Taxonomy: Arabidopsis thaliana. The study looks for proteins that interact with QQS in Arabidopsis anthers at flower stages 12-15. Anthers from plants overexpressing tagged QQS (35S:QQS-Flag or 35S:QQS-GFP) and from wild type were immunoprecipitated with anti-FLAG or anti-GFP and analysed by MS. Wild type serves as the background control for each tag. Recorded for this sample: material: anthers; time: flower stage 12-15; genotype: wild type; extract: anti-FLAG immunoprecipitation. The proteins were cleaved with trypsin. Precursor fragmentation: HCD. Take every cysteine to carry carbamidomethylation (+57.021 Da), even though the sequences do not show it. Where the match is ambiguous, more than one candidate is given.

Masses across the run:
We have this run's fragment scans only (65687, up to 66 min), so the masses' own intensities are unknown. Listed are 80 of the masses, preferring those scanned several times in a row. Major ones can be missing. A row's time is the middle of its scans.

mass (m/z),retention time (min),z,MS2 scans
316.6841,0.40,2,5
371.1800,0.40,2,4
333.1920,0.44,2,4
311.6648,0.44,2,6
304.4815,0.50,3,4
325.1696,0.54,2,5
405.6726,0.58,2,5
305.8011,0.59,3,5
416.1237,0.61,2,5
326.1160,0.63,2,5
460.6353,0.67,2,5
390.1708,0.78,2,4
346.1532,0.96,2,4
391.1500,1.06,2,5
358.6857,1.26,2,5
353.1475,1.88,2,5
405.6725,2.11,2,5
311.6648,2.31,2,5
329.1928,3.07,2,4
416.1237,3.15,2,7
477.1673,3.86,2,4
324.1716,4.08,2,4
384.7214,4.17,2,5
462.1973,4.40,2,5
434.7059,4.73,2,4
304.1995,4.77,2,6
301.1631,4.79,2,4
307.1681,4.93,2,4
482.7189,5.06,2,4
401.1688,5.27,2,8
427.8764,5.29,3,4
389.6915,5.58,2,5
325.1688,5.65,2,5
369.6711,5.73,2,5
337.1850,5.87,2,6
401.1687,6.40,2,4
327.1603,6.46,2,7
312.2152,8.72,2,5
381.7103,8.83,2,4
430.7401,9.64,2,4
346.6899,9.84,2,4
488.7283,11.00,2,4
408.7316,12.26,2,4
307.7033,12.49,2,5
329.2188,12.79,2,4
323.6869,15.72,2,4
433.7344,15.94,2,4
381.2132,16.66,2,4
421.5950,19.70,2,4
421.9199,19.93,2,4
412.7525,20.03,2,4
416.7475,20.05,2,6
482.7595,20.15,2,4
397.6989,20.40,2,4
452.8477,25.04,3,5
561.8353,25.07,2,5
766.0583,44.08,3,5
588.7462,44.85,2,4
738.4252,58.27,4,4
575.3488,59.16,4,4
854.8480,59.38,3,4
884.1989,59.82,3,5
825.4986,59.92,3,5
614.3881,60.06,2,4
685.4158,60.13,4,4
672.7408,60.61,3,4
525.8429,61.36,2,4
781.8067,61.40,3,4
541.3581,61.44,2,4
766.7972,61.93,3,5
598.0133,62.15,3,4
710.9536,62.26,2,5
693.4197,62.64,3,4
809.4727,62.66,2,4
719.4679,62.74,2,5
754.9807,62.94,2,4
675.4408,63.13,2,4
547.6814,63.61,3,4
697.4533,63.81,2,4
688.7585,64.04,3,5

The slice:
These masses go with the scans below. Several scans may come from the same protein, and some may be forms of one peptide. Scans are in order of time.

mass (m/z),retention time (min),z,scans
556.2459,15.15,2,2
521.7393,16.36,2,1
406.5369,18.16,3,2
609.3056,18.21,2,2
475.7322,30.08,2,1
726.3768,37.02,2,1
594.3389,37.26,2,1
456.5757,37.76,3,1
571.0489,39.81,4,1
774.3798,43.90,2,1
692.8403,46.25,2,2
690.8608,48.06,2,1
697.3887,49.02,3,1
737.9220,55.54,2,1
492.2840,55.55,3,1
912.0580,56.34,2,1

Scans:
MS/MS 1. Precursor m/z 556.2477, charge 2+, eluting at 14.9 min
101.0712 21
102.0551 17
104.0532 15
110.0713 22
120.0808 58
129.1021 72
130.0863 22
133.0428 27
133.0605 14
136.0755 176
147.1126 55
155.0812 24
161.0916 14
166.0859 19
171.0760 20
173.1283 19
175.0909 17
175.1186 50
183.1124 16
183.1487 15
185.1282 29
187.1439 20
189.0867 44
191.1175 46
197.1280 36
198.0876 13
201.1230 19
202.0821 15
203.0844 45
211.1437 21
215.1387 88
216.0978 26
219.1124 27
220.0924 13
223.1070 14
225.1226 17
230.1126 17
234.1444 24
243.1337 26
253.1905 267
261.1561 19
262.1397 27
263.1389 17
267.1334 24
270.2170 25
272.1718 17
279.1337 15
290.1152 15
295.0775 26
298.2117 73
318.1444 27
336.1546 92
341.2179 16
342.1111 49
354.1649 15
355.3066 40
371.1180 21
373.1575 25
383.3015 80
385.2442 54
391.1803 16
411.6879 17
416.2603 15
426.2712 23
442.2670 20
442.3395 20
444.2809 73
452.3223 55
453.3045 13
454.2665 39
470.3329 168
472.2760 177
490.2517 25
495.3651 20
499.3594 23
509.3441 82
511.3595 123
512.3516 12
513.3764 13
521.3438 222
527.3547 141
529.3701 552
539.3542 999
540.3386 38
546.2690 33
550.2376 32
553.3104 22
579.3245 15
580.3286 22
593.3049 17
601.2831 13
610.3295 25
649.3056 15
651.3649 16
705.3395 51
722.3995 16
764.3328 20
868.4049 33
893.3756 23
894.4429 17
Proposed peptides:
* AFEDVSACGR [good]
From: NAD-dependent epimerase/dehydratase domain-containing protein (At4g30470, A0A5S9XXD1)
Peak annotations: 102.0551 imm. E, 120.0808 imm. F, 133.0428 imm. C(cam), 175.1186 y1, 191.1175 a2, 219.1124 b2, 550.2376 y5, 649.3056 y6, 764.3328 y7, 893.3756 y8

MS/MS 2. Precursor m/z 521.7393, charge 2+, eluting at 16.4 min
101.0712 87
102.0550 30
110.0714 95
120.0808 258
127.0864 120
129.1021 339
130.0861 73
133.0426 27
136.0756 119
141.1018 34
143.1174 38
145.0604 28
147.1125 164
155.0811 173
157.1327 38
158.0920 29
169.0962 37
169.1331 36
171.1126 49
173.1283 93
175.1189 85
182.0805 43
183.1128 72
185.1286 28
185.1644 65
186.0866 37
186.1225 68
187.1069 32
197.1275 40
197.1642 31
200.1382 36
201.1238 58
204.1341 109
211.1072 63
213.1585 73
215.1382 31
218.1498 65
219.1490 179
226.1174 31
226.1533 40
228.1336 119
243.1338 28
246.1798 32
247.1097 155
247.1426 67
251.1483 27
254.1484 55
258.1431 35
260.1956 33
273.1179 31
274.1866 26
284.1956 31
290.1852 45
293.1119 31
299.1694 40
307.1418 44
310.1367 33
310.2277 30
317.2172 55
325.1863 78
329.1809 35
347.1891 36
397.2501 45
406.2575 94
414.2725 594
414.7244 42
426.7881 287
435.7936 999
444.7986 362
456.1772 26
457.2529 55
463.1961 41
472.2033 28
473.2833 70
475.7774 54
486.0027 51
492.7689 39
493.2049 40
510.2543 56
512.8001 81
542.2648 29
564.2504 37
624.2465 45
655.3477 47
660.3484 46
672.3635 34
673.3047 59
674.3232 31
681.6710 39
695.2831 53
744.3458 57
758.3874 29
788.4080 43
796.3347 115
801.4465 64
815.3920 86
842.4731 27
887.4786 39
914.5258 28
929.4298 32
Proposed peptides:
* VFTAMCEGK [firm]
From: Phenylalanine ammonia-lyase 2 (PAL2, P45724)
Peak annotations: 102.0550 imm. E, 120.0808 imm. F, 129.1021 y1-H2O, 130.0861 y1-NH3, 133.0426 imm. C(cam), 147.1125 y1, 186.1225 y2-H2O, 187.1069 y2-NH3, 204.1341 y2, 219.1490 a2, 247.1097 y4(2+), 247.1426 b2, 463.1961 y8-H2O(2+), 472.2033 y8(2+), 493.2049 y4, 624.2465 y5, 695.2831 y6, 796.3347 y7
Probably co-isolated: LNAAYYEAK (2+), giving 218.1498 y2, 228.1336 b2, 299.1694 b3, 347.1891 y3, 510.2543 y4, 815.3920 y7, 929.4298 y8

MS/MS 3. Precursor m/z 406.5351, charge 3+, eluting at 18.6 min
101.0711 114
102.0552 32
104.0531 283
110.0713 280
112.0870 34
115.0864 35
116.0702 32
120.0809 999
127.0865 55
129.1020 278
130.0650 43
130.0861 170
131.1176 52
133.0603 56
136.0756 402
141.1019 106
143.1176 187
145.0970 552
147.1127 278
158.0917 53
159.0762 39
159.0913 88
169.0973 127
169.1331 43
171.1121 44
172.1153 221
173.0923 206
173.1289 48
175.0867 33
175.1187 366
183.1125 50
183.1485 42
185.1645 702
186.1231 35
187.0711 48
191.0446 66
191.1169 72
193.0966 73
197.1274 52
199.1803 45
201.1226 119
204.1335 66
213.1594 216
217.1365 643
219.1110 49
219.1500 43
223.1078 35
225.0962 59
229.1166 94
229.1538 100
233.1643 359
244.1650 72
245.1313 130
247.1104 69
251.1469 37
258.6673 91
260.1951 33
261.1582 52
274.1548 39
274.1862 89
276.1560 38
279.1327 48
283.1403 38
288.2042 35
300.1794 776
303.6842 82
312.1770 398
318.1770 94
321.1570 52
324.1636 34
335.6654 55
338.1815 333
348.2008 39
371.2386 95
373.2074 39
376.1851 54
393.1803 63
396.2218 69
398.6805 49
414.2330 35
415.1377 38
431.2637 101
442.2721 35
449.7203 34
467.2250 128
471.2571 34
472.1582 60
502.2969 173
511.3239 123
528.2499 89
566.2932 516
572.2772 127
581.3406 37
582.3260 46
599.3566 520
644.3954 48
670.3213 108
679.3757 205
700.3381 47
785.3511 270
Proposed peptides:
* TAFIDAATDHR [firm]
From: 4-coumarate--CoA ligase-like 8 (4CLL8, Q84P26)
Peak annotations: 110.0713 imm. H, 112.0870 imm. R-NH3, 120.0809 imm. F, 145.0970 a2, 158.0917 y1-NH3, 173.0923 b2, 175.1187 y1, 312.1770 y2, 335.6654 y6(2+), 376.1851 internal FID, 393.1803 y7(2+), 449.7203 y8(2+), 528.2499 y4, 670.3213 y6, 785.3511 y7

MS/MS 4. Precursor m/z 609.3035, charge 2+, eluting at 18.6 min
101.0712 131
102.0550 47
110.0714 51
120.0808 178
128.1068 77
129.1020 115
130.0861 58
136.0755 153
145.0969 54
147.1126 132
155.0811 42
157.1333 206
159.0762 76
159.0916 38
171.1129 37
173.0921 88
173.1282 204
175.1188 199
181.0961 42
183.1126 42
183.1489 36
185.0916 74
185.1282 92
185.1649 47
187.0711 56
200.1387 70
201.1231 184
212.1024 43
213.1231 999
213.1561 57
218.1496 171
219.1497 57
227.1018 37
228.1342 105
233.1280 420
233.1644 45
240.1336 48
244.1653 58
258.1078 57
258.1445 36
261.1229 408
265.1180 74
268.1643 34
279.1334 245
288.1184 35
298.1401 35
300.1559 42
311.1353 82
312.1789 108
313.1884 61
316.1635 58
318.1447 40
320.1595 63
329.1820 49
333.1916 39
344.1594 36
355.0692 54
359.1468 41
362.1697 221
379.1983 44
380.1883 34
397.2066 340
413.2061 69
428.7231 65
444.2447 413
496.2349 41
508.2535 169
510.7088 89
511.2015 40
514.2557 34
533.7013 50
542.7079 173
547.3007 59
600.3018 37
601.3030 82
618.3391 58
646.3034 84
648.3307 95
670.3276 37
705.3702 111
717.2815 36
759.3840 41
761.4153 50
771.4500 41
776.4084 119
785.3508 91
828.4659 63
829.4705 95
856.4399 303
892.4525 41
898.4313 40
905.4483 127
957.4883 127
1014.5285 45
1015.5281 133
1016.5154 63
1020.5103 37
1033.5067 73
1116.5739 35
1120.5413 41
Proposed peptides:
* PYTPISDPEAK [good]
Peak annotations: 102.0550 imm. E, 129.1020 y1-H2O, 130.0861 y1-NH3, 136.0755 imm. Y, 147.1126 y1, 200.1387 y2-H2O, 201.1231 y2-NH3, 218.1496 y2, 233.1280 a2, 261.1229 b2, 298.1401 internal PEA, 329.1820 y3-H2O, 344.1594 b3-H2O, 362.1697 b3, 428.7231 y8(2+), 444.2447 y4, 600.3018 precursor-H2O(2+), 646.3034 y6, 759.3840 y7, 856.4399 y8, 957.4883 y9, 1120.5413 y10

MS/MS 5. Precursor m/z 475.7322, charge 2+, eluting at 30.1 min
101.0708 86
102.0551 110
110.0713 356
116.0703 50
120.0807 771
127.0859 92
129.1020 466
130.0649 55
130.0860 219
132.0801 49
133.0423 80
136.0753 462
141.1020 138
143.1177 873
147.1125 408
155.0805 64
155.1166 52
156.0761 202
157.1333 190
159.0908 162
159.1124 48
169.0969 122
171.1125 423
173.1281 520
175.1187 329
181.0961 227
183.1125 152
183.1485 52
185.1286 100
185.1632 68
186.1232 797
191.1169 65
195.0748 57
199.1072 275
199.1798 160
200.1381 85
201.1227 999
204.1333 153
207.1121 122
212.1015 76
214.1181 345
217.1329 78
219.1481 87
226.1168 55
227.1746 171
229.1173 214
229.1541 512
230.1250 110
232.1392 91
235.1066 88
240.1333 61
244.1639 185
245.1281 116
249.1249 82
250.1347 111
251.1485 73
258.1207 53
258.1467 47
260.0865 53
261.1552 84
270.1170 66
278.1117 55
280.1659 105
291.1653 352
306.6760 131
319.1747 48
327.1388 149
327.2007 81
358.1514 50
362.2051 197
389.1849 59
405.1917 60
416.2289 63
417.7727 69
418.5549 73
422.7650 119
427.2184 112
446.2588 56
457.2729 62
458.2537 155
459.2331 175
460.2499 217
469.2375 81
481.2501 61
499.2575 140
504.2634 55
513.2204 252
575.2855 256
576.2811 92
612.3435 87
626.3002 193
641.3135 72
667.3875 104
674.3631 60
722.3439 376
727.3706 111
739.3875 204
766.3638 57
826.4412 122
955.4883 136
Proposed peptides:
* DIFDVEGR [fair]
From: Amidase 1 (AMI1, Q9FR37), if the peptide is right
Peak annotations: 102.0551 imm. E, 120.0807 imm. F, 175.1187 y1, 201.1227 a2, 229.1173 b2, 232.1392 y2, 460.2499 y4, 722.3439 y6

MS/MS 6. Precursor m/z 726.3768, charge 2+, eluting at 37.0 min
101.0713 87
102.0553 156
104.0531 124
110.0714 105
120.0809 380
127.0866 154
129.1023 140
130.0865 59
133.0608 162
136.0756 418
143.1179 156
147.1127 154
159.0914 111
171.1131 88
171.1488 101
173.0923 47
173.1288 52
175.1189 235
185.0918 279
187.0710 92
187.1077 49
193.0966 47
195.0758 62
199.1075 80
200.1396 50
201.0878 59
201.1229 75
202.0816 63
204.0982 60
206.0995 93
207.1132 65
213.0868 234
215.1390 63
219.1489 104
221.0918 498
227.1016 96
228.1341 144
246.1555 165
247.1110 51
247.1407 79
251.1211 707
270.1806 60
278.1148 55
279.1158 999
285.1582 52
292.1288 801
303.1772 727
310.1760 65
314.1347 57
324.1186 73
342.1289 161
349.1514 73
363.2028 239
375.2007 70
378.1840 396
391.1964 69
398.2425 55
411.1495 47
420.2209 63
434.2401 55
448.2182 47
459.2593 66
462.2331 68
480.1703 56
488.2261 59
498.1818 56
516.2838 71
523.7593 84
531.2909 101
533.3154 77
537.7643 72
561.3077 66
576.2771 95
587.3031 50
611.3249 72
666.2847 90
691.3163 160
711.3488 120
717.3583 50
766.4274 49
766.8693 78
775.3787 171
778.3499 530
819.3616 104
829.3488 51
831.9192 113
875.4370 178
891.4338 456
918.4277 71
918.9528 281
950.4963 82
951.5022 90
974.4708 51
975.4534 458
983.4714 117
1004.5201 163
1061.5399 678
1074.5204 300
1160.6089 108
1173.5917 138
Proposed peptides:
* YGAVGLLSCGVEAR [good]
From: 4-coumarate--CoA ligase-like 8 (4CLL8, Q84P26)
Peak annotations: 102.0553 imm. E, 136.0756 imm. Y, 175.1189 y1, 193.0966 a2, 221.0918 b2, 228.1341 internal GAV, 246.1555 y2, 270.1806 internal VGL, 292.1288 b3, 363.2028 a4, 375.2007 y3, 391.1964 b4, 420.2209 a5, 448.2182 b5, 531.2909 y5, 561.3077 b6, 691.3163 y6, 717.3583 precursor-H2O(2+), 778.3499 y7, 891.4338 y8, 1004.5201 y9, 1061.5399 y10, 1160.6089 y11

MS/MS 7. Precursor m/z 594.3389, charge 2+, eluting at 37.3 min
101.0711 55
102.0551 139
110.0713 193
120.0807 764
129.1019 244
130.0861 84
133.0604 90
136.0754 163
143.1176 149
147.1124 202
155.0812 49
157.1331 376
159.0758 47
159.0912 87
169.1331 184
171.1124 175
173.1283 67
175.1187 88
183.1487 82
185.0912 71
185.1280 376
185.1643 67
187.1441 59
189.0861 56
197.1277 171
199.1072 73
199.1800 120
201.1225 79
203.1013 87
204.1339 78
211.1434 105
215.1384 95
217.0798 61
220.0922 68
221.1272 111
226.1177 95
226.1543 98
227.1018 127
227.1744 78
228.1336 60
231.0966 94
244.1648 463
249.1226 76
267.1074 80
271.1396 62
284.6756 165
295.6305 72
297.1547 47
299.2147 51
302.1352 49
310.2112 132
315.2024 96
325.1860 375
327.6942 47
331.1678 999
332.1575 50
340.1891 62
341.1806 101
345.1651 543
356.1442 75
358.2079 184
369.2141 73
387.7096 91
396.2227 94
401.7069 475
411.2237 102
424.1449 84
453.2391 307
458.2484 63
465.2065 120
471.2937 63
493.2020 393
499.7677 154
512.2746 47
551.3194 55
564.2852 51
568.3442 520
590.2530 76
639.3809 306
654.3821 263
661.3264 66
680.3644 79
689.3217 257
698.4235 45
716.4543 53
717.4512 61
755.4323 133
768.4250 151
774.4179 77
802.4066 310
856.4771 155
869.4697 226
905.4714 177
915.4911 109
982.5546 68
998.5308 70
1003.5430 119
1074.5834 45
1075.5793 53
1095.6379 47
Proposed peptides:
* LAFTTPELAPK [firm]
From: 4-coumarate--CoA ligase-like 8 (4CLL8, Q84P26)
Peak annotations: 102.0551 imm. E, 120.0807 imm. F, 129.1019 y1-H2O, 130.0861 y1-NH3, 147.1124 y1, 157.1331 a2, 185.1280 b2, 226.1543 y2-H2O, 244.1648 y2, 315.2024 y3, 327.6942 y6(2+), 340.1891 internal PEL, 369.2141 y7-H2O(2+), 411.2237 internal PELA, 654.3821 y6, 755.4323 y7, 856.4771 y8, 1003.5430 y9, 1074.5834 y10, 1075.5793 y10+i

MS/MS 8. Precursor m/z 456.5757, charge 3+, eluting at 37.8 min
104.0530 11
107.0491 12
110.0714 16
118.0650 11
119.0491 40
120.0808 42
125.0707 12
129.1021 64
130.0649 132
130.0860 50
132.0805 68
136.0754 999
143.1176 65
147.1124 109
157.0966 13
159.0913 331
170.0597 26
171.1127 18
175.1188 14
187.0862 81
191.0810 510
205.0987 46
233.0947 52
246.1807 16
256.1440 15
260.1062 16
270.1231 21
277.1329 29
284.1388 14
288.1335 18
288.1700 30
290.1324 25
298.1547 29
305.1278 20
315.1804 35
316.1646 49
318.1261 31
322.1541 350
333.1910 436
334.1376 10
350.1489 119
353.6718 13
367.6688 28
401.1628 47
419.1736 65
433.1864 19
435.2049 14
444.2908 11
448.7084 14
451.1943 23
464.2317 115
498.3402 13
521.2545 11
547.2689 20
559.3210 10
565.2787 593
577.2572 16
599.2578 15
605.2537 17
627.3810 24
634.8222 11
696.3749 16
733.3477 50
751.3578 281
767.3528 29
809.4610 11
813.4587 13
Proposed peptides:
* VADCLLHDVGIR [good]
From: 4-coumarate--CoA ligase-like 8 (4CLL8, Q84P26)
Peak annotations: 110.0714 imm. H, 143.1176 a2, 171.1127 b2, 175.1188 y1, 444.2908 y4, 559.3210 y5, 634.8222 y11(2+), 696.3749 y6, 809.4610 y7

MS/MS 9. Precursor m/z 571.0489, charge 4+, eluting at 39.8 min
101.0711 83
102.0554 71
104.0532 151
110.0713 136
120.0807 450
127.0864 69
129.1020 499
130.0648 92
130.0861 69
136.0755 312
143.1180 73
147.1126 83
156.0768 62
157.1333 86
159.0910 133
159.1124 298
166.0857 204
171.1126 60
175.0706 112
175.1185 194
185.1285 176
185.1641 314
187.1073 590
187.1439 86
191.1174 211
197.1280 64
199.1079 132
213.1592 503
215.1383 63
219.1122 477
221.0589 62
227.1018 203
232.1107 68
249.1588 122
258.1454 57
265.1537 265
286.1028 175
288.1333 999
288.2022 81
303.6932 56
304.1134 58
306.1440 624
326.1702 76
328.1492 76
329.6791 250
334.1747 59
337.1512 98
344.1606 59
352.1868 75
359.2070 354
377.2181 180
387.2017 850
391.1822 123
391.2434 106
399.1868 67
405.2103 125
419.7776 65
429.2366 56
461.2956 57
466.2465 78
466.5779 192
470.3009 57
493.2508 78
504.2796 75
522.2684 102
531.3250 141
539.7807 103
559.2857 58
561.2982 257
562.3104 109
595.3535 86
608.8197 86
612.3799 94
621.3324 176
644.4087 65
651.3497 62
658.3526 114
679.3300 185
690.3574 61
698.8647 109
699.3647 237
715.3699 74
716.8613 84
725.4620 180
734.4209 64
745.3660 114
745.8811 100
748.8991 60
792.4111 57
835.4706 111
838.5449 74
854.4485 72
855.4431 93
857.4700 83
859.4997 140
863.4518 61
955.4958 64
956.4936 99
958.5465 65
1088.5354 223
Proposed peptides:
* INHGAWISSVKPEFGPGISER [good]
From: Amidase 1 (AMI1, Q9FR37)
Peak annotations: 102.0554 imm. E, 110.0713 imm. H, 120.0807 imm. F, 159.0910 imm. W, 175.1185 y1, 329.6791 y6(2+), 493.2508 b5, 504.2796 y4, 561.2982 y5, 608.8197 y11(2+), 658.3526 y6, 679.3300 b6, 715.3699 y7, 792.4111 b7, 1088.5354 y10

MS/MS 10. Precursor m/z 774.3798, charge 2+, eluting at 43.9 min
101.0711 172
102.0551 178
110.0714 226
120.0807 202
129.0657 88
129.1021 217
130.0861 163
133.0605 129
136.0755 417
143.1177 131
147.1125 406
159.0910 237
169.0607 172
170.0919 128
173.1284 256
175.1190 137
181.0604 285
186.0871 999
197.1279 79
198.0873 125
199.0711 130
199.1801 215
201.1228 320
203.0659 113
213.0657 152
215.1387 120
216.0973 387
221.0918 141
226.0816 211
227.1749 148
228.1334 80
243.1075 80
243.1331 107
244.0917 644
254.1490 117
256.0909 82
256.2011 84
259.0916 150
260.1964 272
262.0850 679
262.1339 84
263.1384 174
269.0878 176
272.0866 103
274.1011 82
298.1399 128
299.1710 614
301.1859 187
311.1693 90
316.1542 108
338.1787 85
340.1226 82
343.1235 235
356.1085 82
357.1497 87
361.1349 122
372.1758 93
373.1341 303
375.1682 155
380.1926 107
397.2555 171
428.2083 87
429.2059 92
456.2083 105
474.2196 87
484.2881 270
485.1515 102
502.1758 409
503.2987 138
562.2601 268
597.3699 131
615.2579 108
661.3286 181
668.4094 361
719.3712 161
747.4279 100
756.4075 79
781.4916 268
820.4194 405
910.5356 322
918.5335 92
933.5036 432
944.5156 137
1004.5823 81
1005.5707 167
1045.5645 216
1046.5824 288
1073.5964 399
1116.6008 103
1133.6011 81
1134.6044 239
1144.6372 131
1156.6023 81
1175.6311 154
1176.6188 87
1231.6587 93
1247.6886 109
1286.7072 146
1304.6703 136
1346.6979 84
Proposed peptides:
* NEEEIITSEGWLK [firm]
From: 4-coumarate--CoA ligase-like 8 (4CLL8, Q84P26)
Peak annotations: 102.0551 imm. E, 129.1021 y1-H2O, 130.0861 y1-NH3, 147.1125 y1, 159.0910 imm. W, 216.0973 a2, 226.0816 b2-H2O, 244.0917 b2, 256.0909 internal SEG-H2O, 260.1964 y2, 274.1011 internal SEG, 356.1085 b3-NH3, 372.1758 internal EEI, 373.1341 b3, 485.1515 b4-NH3, 502.1758 b4, 503.2987 y4, 615.2579 b5, 719.3712 y6, 820.4194 y7, 933.5036 y8, 1046.5824 y9, 1175.6311 y10, 1304.6703 y11

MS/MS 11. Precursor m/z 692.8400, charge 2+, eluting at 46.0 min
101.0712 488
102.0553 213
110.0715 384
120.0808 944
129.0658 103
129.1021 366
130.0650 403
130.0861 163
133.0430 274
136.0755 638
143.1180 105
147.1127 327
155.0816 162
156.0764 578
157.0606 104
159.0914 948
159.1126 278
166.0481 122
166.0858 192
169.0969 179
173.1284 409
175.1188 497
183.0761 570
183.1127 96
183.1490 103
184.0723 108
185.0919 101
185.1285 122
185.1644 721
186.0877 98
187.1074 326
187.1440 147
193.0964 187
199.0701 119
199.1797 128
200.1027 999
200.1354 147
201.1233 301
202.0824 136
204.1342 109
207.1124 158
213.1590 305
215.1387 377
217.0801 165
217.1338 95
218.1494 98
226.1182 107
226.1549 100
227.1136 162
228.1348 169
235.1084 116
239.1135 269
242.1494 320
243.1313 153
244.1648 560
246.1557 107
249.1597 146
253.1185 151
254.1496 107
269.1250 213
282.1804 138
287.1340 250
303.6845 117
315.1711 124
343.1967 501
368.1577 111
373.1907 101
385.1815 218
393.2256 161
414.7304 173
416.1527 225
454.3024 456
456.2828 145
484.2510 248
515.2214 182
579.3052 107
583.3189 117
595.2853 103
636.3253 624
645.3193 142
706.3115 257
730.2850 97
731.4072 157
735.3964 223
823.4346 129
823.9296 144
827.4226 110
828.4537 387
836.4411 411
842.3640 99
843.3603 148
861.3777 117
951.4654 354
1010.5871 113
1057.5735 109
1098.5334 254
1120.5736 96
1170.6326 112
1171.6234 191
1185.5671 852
Proposed peptides:
* AQSFDTVGWFAR [firm]
From: Amidase 1 (AMI1, Q9FR37)
Peak annotations: 101.0712 imm. Q, 120.0808 imm. F, 159.0914 imm. W, 175.1188 y1, 183.0761 b2-NH3, 200.1027 b2, 246.1557 y2, 269.1250 b3-H2O, 287.1340 b3, 393.2256 y3, 579.3052 y4, 636.3253 y5, 735.3964 y6, 836.4411 y7, 951.4654 y8, 1098.5334 y9, 1185.5671 y10

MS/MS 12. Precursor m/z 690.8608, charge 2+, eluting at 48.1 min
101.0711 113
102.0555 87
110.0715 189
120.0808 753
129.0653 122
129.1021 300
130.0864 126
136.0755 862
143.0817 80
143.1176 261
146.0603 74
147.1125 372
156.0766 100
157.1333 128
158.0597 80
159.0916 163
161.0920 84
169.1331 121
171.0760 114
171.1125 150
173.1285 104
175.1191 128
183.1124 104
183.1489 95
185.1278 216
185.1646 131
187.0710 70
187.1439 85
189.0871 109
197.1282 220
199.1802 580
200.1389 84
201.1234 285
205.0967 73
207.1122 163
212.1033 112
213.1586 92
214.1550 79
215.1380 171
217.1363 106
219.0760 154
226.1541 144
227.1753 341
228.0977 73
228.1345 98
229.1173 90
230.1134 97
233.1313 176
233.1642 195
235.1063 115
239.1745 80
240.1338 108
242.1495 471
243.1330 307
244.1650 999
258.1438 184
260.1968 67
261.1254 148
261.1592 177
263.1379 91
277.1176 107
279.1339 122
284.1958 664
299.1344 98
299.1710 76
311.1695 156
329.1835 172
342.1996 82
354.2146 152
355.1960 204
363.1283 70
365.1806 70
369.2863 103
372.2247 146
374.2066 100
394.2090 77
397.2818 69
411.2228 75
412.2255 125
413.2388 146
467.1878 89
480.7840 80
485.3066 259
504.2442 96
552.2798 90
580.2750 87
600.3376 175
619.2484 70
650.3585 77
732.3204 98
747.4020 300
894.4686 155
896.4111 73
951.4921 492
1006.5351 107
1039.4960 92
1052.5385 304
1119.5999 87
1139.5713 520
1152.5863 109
Proposed peptides:
* AGISTGFFDLQPK [firm]
From: Phenylalanine ammonia-lyase 2 (PAL2, P45724)
Peak annotations: 101.0711 a2, 120.0808 imm. F, 129.0653 b2, 129.1021 y1-H2O, 130.0864 y1-NH3, 147.1125 y1, 214.1550 a3, 226.1541 y2-H2O, 240.1338 internal GIS-H2O, 242.1495 b3, 244.1650 y2, 258.1438 internal GIS, 311.1695 b4-H2O, 329.1835 b4, 354.2146 y3-H2O, 355.1960 y3-NH3, 372.2247 y3, 374.2066 y6(2+), 485.3066 y4, 504.2442 internal FDLQ, 600.3376 y5, 747.4020 y6, 894.4686 y7, 896.4111 b9, 951.4921 y8, 1052.5385 y9, 1139.5713 y10

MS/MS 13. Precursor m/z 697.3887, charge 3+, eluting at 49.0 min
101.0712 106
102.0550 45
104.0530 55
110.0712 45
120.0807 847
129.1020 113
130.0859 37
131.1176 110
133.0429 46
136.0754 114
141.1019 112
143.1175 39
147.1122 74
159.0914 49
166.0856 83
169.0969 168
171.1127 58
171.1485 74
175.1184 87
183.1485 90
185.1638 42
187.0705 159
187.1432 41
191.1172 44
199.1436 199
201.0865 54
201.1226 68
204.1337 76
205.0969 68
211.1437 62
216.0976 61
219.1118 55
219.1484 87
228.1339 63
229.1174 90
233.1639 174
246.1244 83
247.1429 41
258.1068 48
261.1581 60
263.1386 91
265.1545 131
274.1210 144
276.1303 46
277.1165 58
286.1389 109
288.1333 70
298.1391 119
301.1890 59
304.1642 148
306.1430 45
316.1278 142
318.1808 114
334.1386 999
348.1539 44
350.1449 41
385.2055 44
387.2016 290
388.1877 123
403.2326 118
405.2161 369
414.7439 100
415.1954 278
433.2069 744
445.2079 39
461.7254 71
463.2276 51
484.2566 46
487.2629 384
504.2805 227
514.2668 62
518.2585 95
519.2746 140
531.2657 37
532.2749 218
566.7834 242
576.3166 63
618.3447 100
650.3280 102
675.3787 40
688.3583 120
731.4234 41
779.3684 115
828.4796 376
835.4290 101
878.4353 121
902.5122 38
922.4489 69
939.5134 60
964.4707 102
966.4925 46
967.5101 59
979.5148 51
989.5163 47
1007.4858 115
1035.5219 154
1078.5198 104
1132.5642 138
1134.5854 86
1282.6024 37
Proposed peptides:
* LCSVPHDLLVQPLVGSVEK [good]
From: Amidase 1 (AMI1, Q9FR37)
Peak annotations: 101.0712 imm. Q, 102.0550 imm. E, 110.0712 imm. H, 129.1020 y1-H2O, 130.0859 y1-NH3, 133.0429 imm. C(cam), 147.1122 y1, 246.1244 a2, 274.1210 b2, 414.7439 y8(2+), 461.7254 b8(2+), 518.2585 b9(2+), 519.2746 y5, 618.3447 y6, 731.4234 y7, 828.4796 y8, 922.4489 b8, 939.5134 y9-NH3, 1035.5219 b9, 1134.5854 b10
Probably co-isolated: FLPAEFGIDVER (2+), giving 175.1184 y1, 261.1581 b2, 688.3583 y6, 835.4290 y7, 964.4707 y8, 1132.5642 y10

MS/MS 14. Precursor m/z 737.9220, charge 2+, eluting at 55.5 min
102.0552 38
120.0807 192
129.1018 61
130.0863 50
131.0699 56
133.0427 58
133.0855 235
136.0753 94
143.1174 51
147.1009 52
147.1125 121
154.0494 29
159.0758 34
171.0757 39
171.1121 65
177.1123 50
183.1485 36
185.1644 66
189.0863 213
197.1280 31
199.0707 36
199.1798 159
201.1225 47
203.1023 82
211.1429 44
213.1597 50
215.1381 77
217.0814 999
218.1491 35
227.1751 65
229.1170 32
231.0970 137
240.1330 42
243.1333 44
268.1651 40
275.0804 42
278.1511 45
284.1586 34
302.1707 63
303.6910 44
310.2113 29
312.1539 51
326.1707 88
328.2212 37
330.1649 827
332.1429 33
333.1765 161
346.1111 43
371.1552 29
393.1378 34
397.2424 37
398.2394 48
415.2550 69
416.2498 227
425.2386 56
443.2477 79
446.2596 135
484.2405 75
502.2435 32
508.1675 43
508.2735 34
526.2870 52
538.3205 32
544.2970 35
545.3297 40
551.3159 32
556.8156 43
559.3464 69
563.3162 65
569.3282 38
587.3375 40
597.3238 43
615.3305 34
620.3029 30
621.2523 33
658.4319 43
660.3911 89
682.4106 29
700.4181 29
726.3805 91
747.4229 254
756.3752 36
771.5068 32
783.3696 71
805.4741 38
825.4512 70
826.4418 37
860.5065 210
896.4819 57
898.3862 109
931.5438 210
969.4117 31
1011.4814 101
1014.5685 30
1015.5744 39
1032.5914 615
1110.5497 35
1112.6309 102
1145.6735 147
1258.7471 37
Proposed peptides:
* SELITALSTLLGEK [firm]
From: Amidase 1 (AMI1, Q9FR37)
Peak annotations: 102.0552 imm. E, 129.1018 y1-H2O, 130.0863 y1-NH3, 143.1174 internal LG-CO, 147.1125 y1, 171.1121 internal LG, 189.0863 a2, 197.1280 internal IT-H2O, 199.0707 b2-H2O, 199.1798 internal LI-CO, 201.1225 internal LS, 215.1381 internal IT, 217.0814 b2, 227.1751 internal LI, 243.1333 internal EL, 302.1707 a3, 310.2113 internal LIT-H2O, 312.1539 b3-H2O, 328.2212 internal LIT, 330.1649 b3, 333.1765 y3, 415.2550 a4, 425.2386 b4-H2O, 443.2477 b4, 446.2596 y4, 526.2870 b5-H2O, 544.2970 b5, 559.3464 y5, 587.3375 a6, 597.3238 b6-H2O, 615.3305 b6, 660.3911 y6, 747.4229 y7, 860.5065 y8, 931.5438 y9, 1032.5914 y10, 1145.6735 y11
Probably co-isolated: TETPLDVLVCNAAVYFPTAK (3+), giving 218.1491 y2, 231.0970 b2, 332.1429 b3, 416.2498 y4, 563.3162 y5, 726.3805 y6, 756.3752 b7, 825.4512 y7, 896.4819 y8

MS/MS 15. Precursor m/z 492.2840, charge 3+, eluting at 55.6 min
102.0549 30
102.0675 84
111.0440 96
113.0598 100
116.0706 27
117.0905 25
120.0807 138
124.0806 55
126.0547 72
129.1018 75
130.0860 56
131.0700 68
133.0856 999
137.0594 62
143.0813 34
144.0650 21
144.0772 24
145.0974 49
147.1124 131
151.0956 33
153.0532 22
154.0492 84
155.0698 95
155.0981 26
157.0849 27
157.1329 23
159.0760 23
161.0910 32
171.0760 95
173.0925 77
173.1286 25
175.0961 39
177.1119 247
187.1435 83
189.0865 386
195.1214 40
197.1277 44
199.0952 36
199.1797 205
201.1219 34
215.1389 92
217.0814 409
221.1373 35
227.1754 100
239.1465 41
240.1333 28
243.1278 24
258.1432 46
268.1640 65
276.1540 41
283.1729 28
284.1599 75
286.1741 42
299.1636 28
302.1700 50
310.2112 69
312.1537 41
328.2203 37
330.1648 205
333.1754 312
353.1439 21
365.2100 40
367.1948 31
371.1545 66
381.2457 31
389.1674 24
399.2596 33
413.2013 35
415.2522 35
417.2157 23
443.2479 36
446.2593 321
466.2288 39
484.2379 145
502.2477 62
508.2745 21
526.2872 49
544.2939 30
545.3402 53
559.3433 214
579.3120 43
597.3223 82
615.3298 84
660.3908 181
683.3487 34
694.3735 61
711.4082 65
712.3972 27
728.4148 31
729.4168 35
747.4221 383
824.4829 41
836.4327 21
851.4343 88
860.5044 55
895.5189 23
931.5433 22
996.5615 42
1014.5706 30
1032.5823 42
The same neutral mass as scan 14, at another charge and at about the same time. Recurring here: that scan's y3, y4, y5, y6, y7, y8, y9 and y10.
Proposed peptides:
* SELITALSTLLGEK [firm]
From: Amidase 1 (AMI1, Q9FR37)
Peak annotations: 102.0549 imm. E, 129.1018 y1-H2O, 130.0860 y1-NH3, 147.1124 y1, 189.0865 a2, 217.0814 b2, 258.1432 y2-H2O, 268.1640 internal ITA-H2O, 276.1540 y2, 286.1741 internal ITA, 302.1700 a3, 310.2112 internal LIT-H2O, 312.1537 b3-H2O, 328.2203 internal LIT, 330.1648 b3, 333.1754 y3, 365.2100 y7-H2O(2+), 399.2596 internal LITA, 415.2522 a4, 443.2479 b4, 446.2593 y4, 526.2872 b5-H2O, 544.2939 b5, 559.3433 y5, 597.3223 b6-H2O, 615.3298 b6, 660.3908 y6, 728.4148 b7, 729.4168 y7-H2O, 747.4221 y7, 860.5044 y8, 931.5433 y9, 1014.5706 y10-H2O, 1032.5823 y10

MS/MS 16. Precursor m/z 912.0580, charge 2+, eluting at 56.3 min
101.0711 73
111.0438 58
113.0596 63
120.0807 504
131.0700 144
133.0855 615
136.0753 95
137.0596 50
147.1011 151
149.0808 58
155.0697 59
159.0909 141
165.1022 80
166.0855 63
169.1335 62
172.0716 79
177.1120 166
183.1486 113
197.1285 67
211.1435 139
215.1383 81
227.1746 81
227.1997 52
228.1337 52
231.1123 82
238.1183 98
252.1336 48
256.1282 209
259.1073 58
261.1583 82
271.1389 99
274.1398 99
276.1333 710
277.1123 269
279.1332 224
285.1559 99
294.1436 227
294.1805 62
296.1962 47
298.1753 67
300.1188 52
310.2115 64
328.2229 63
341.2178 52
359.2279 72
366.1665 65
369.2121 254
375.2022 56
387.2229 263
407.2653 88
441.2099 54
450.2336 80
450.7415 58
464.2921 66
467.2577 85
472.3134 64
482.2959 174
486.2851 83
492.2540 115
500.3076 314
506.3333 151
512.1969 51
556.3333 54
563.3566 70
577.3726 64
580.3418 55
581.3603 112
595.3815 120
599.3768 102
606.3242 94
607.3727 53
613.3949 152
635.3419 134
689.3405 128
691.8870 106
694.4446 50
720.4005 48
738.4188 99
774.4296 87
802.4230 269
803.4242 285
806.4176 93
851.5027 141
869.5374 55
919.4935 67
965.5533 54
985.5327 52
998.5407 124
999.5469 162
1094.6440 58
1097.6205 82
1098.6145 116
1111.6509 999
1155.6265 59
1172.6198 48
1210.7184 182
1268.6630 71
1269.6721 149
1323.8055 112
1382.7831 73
Proposed peptides:
* ATTLILVPPVLVTMINK [good]
From: 4-coumarate--CoA ligase-like 8 (4CLL8, Q84P26)
Peak annotations: 256.1282 b3-H2O, 261.1583 y2, 274.1398 b3, 294.1805 internal VPP, 310.2115 internal LVP, 328.2229 internal TLI, 359.2279 a4, 369.2121 b4-H2O, 387.2229 b4, 407.2653 internal LVPP, 472.3134 a5, 482.2959 b5-H2O, 500.3076 b5, 506.3333 internal PPVLV, 556.3333 y10(2+), 595.3815 b6-H2O, 606.3242 y5, 613.3949 b6, 694.4446 b7-H2O, 1094.6440 y10-NH3, 1111.6509 y10, 1210.7184 y11, 1323.8055 y12

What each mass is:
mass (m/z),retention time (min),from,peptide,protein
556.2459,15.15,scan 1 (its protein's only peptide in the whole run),AFEDVSACGR,NAD-dependent epimerase/dehydratase domain-containing protein (A0A5S9XXD1) (rests on one peptide)
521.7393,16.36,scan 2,VFTAMCEGK,PAL2
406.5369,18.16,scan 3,TAFIDAATDHR,4CLL8
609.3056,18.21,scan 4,PYTPISDPEAK,-
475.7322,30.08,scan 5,DIFDVEGR (uncertain),"AMI1, if the peptide is right"
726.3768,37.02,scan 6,YGAVGLLSCGVEAR,4CLL8
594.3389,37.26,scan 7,LAFTTPELAPK,4CLL8
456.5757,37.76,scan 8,VADCLLHDVGIR,4CLL8
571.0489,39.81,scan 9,INHGAWISSVKPEFGPGISER,AMI1
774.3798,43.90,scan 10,NEEEIITSEGWLK,4CLL8
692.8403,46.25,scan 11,AQSFDTVGWFAR,AMI1
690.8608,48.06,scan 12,AGISTGFFDLQPK,PAL2
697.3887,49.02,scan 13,LCSVPHDLLVQPLVGSVEK,AMI1
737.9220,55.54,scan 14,SELITALSTLLGEK,AMI1
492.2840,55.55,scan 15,SELITALSTLLGEK,AMI1
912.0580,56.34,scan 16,ATTLILVPPVLVTMINK,4CLL8

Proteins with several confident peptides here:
- Scans 2 and 12: 2 peptides of Phenylalanine ammonia-lyase 2 (PAL2, P45724). These scans cover residues 242-254 and 689-697 of its 717 residues.
- Scans 3, 6, 7, 8, 10 and 16: 6 peptides of 4-coumarate--CoA ligase-like 8 (4CLL8, Q84P26). These scans cover residues 54-64, 77-88, 140-150, 289-305, 370-383 and 415-427 of its 550 residues.
- Scans 9, 11, 13, 14 and 15: 4 peptides of Amidase 1 (AMI1, Q9FR37). These scans cover residues 166-177, 212-230, 291-311 and 331-344 of its 425 residues. Scan 5 may belong here too.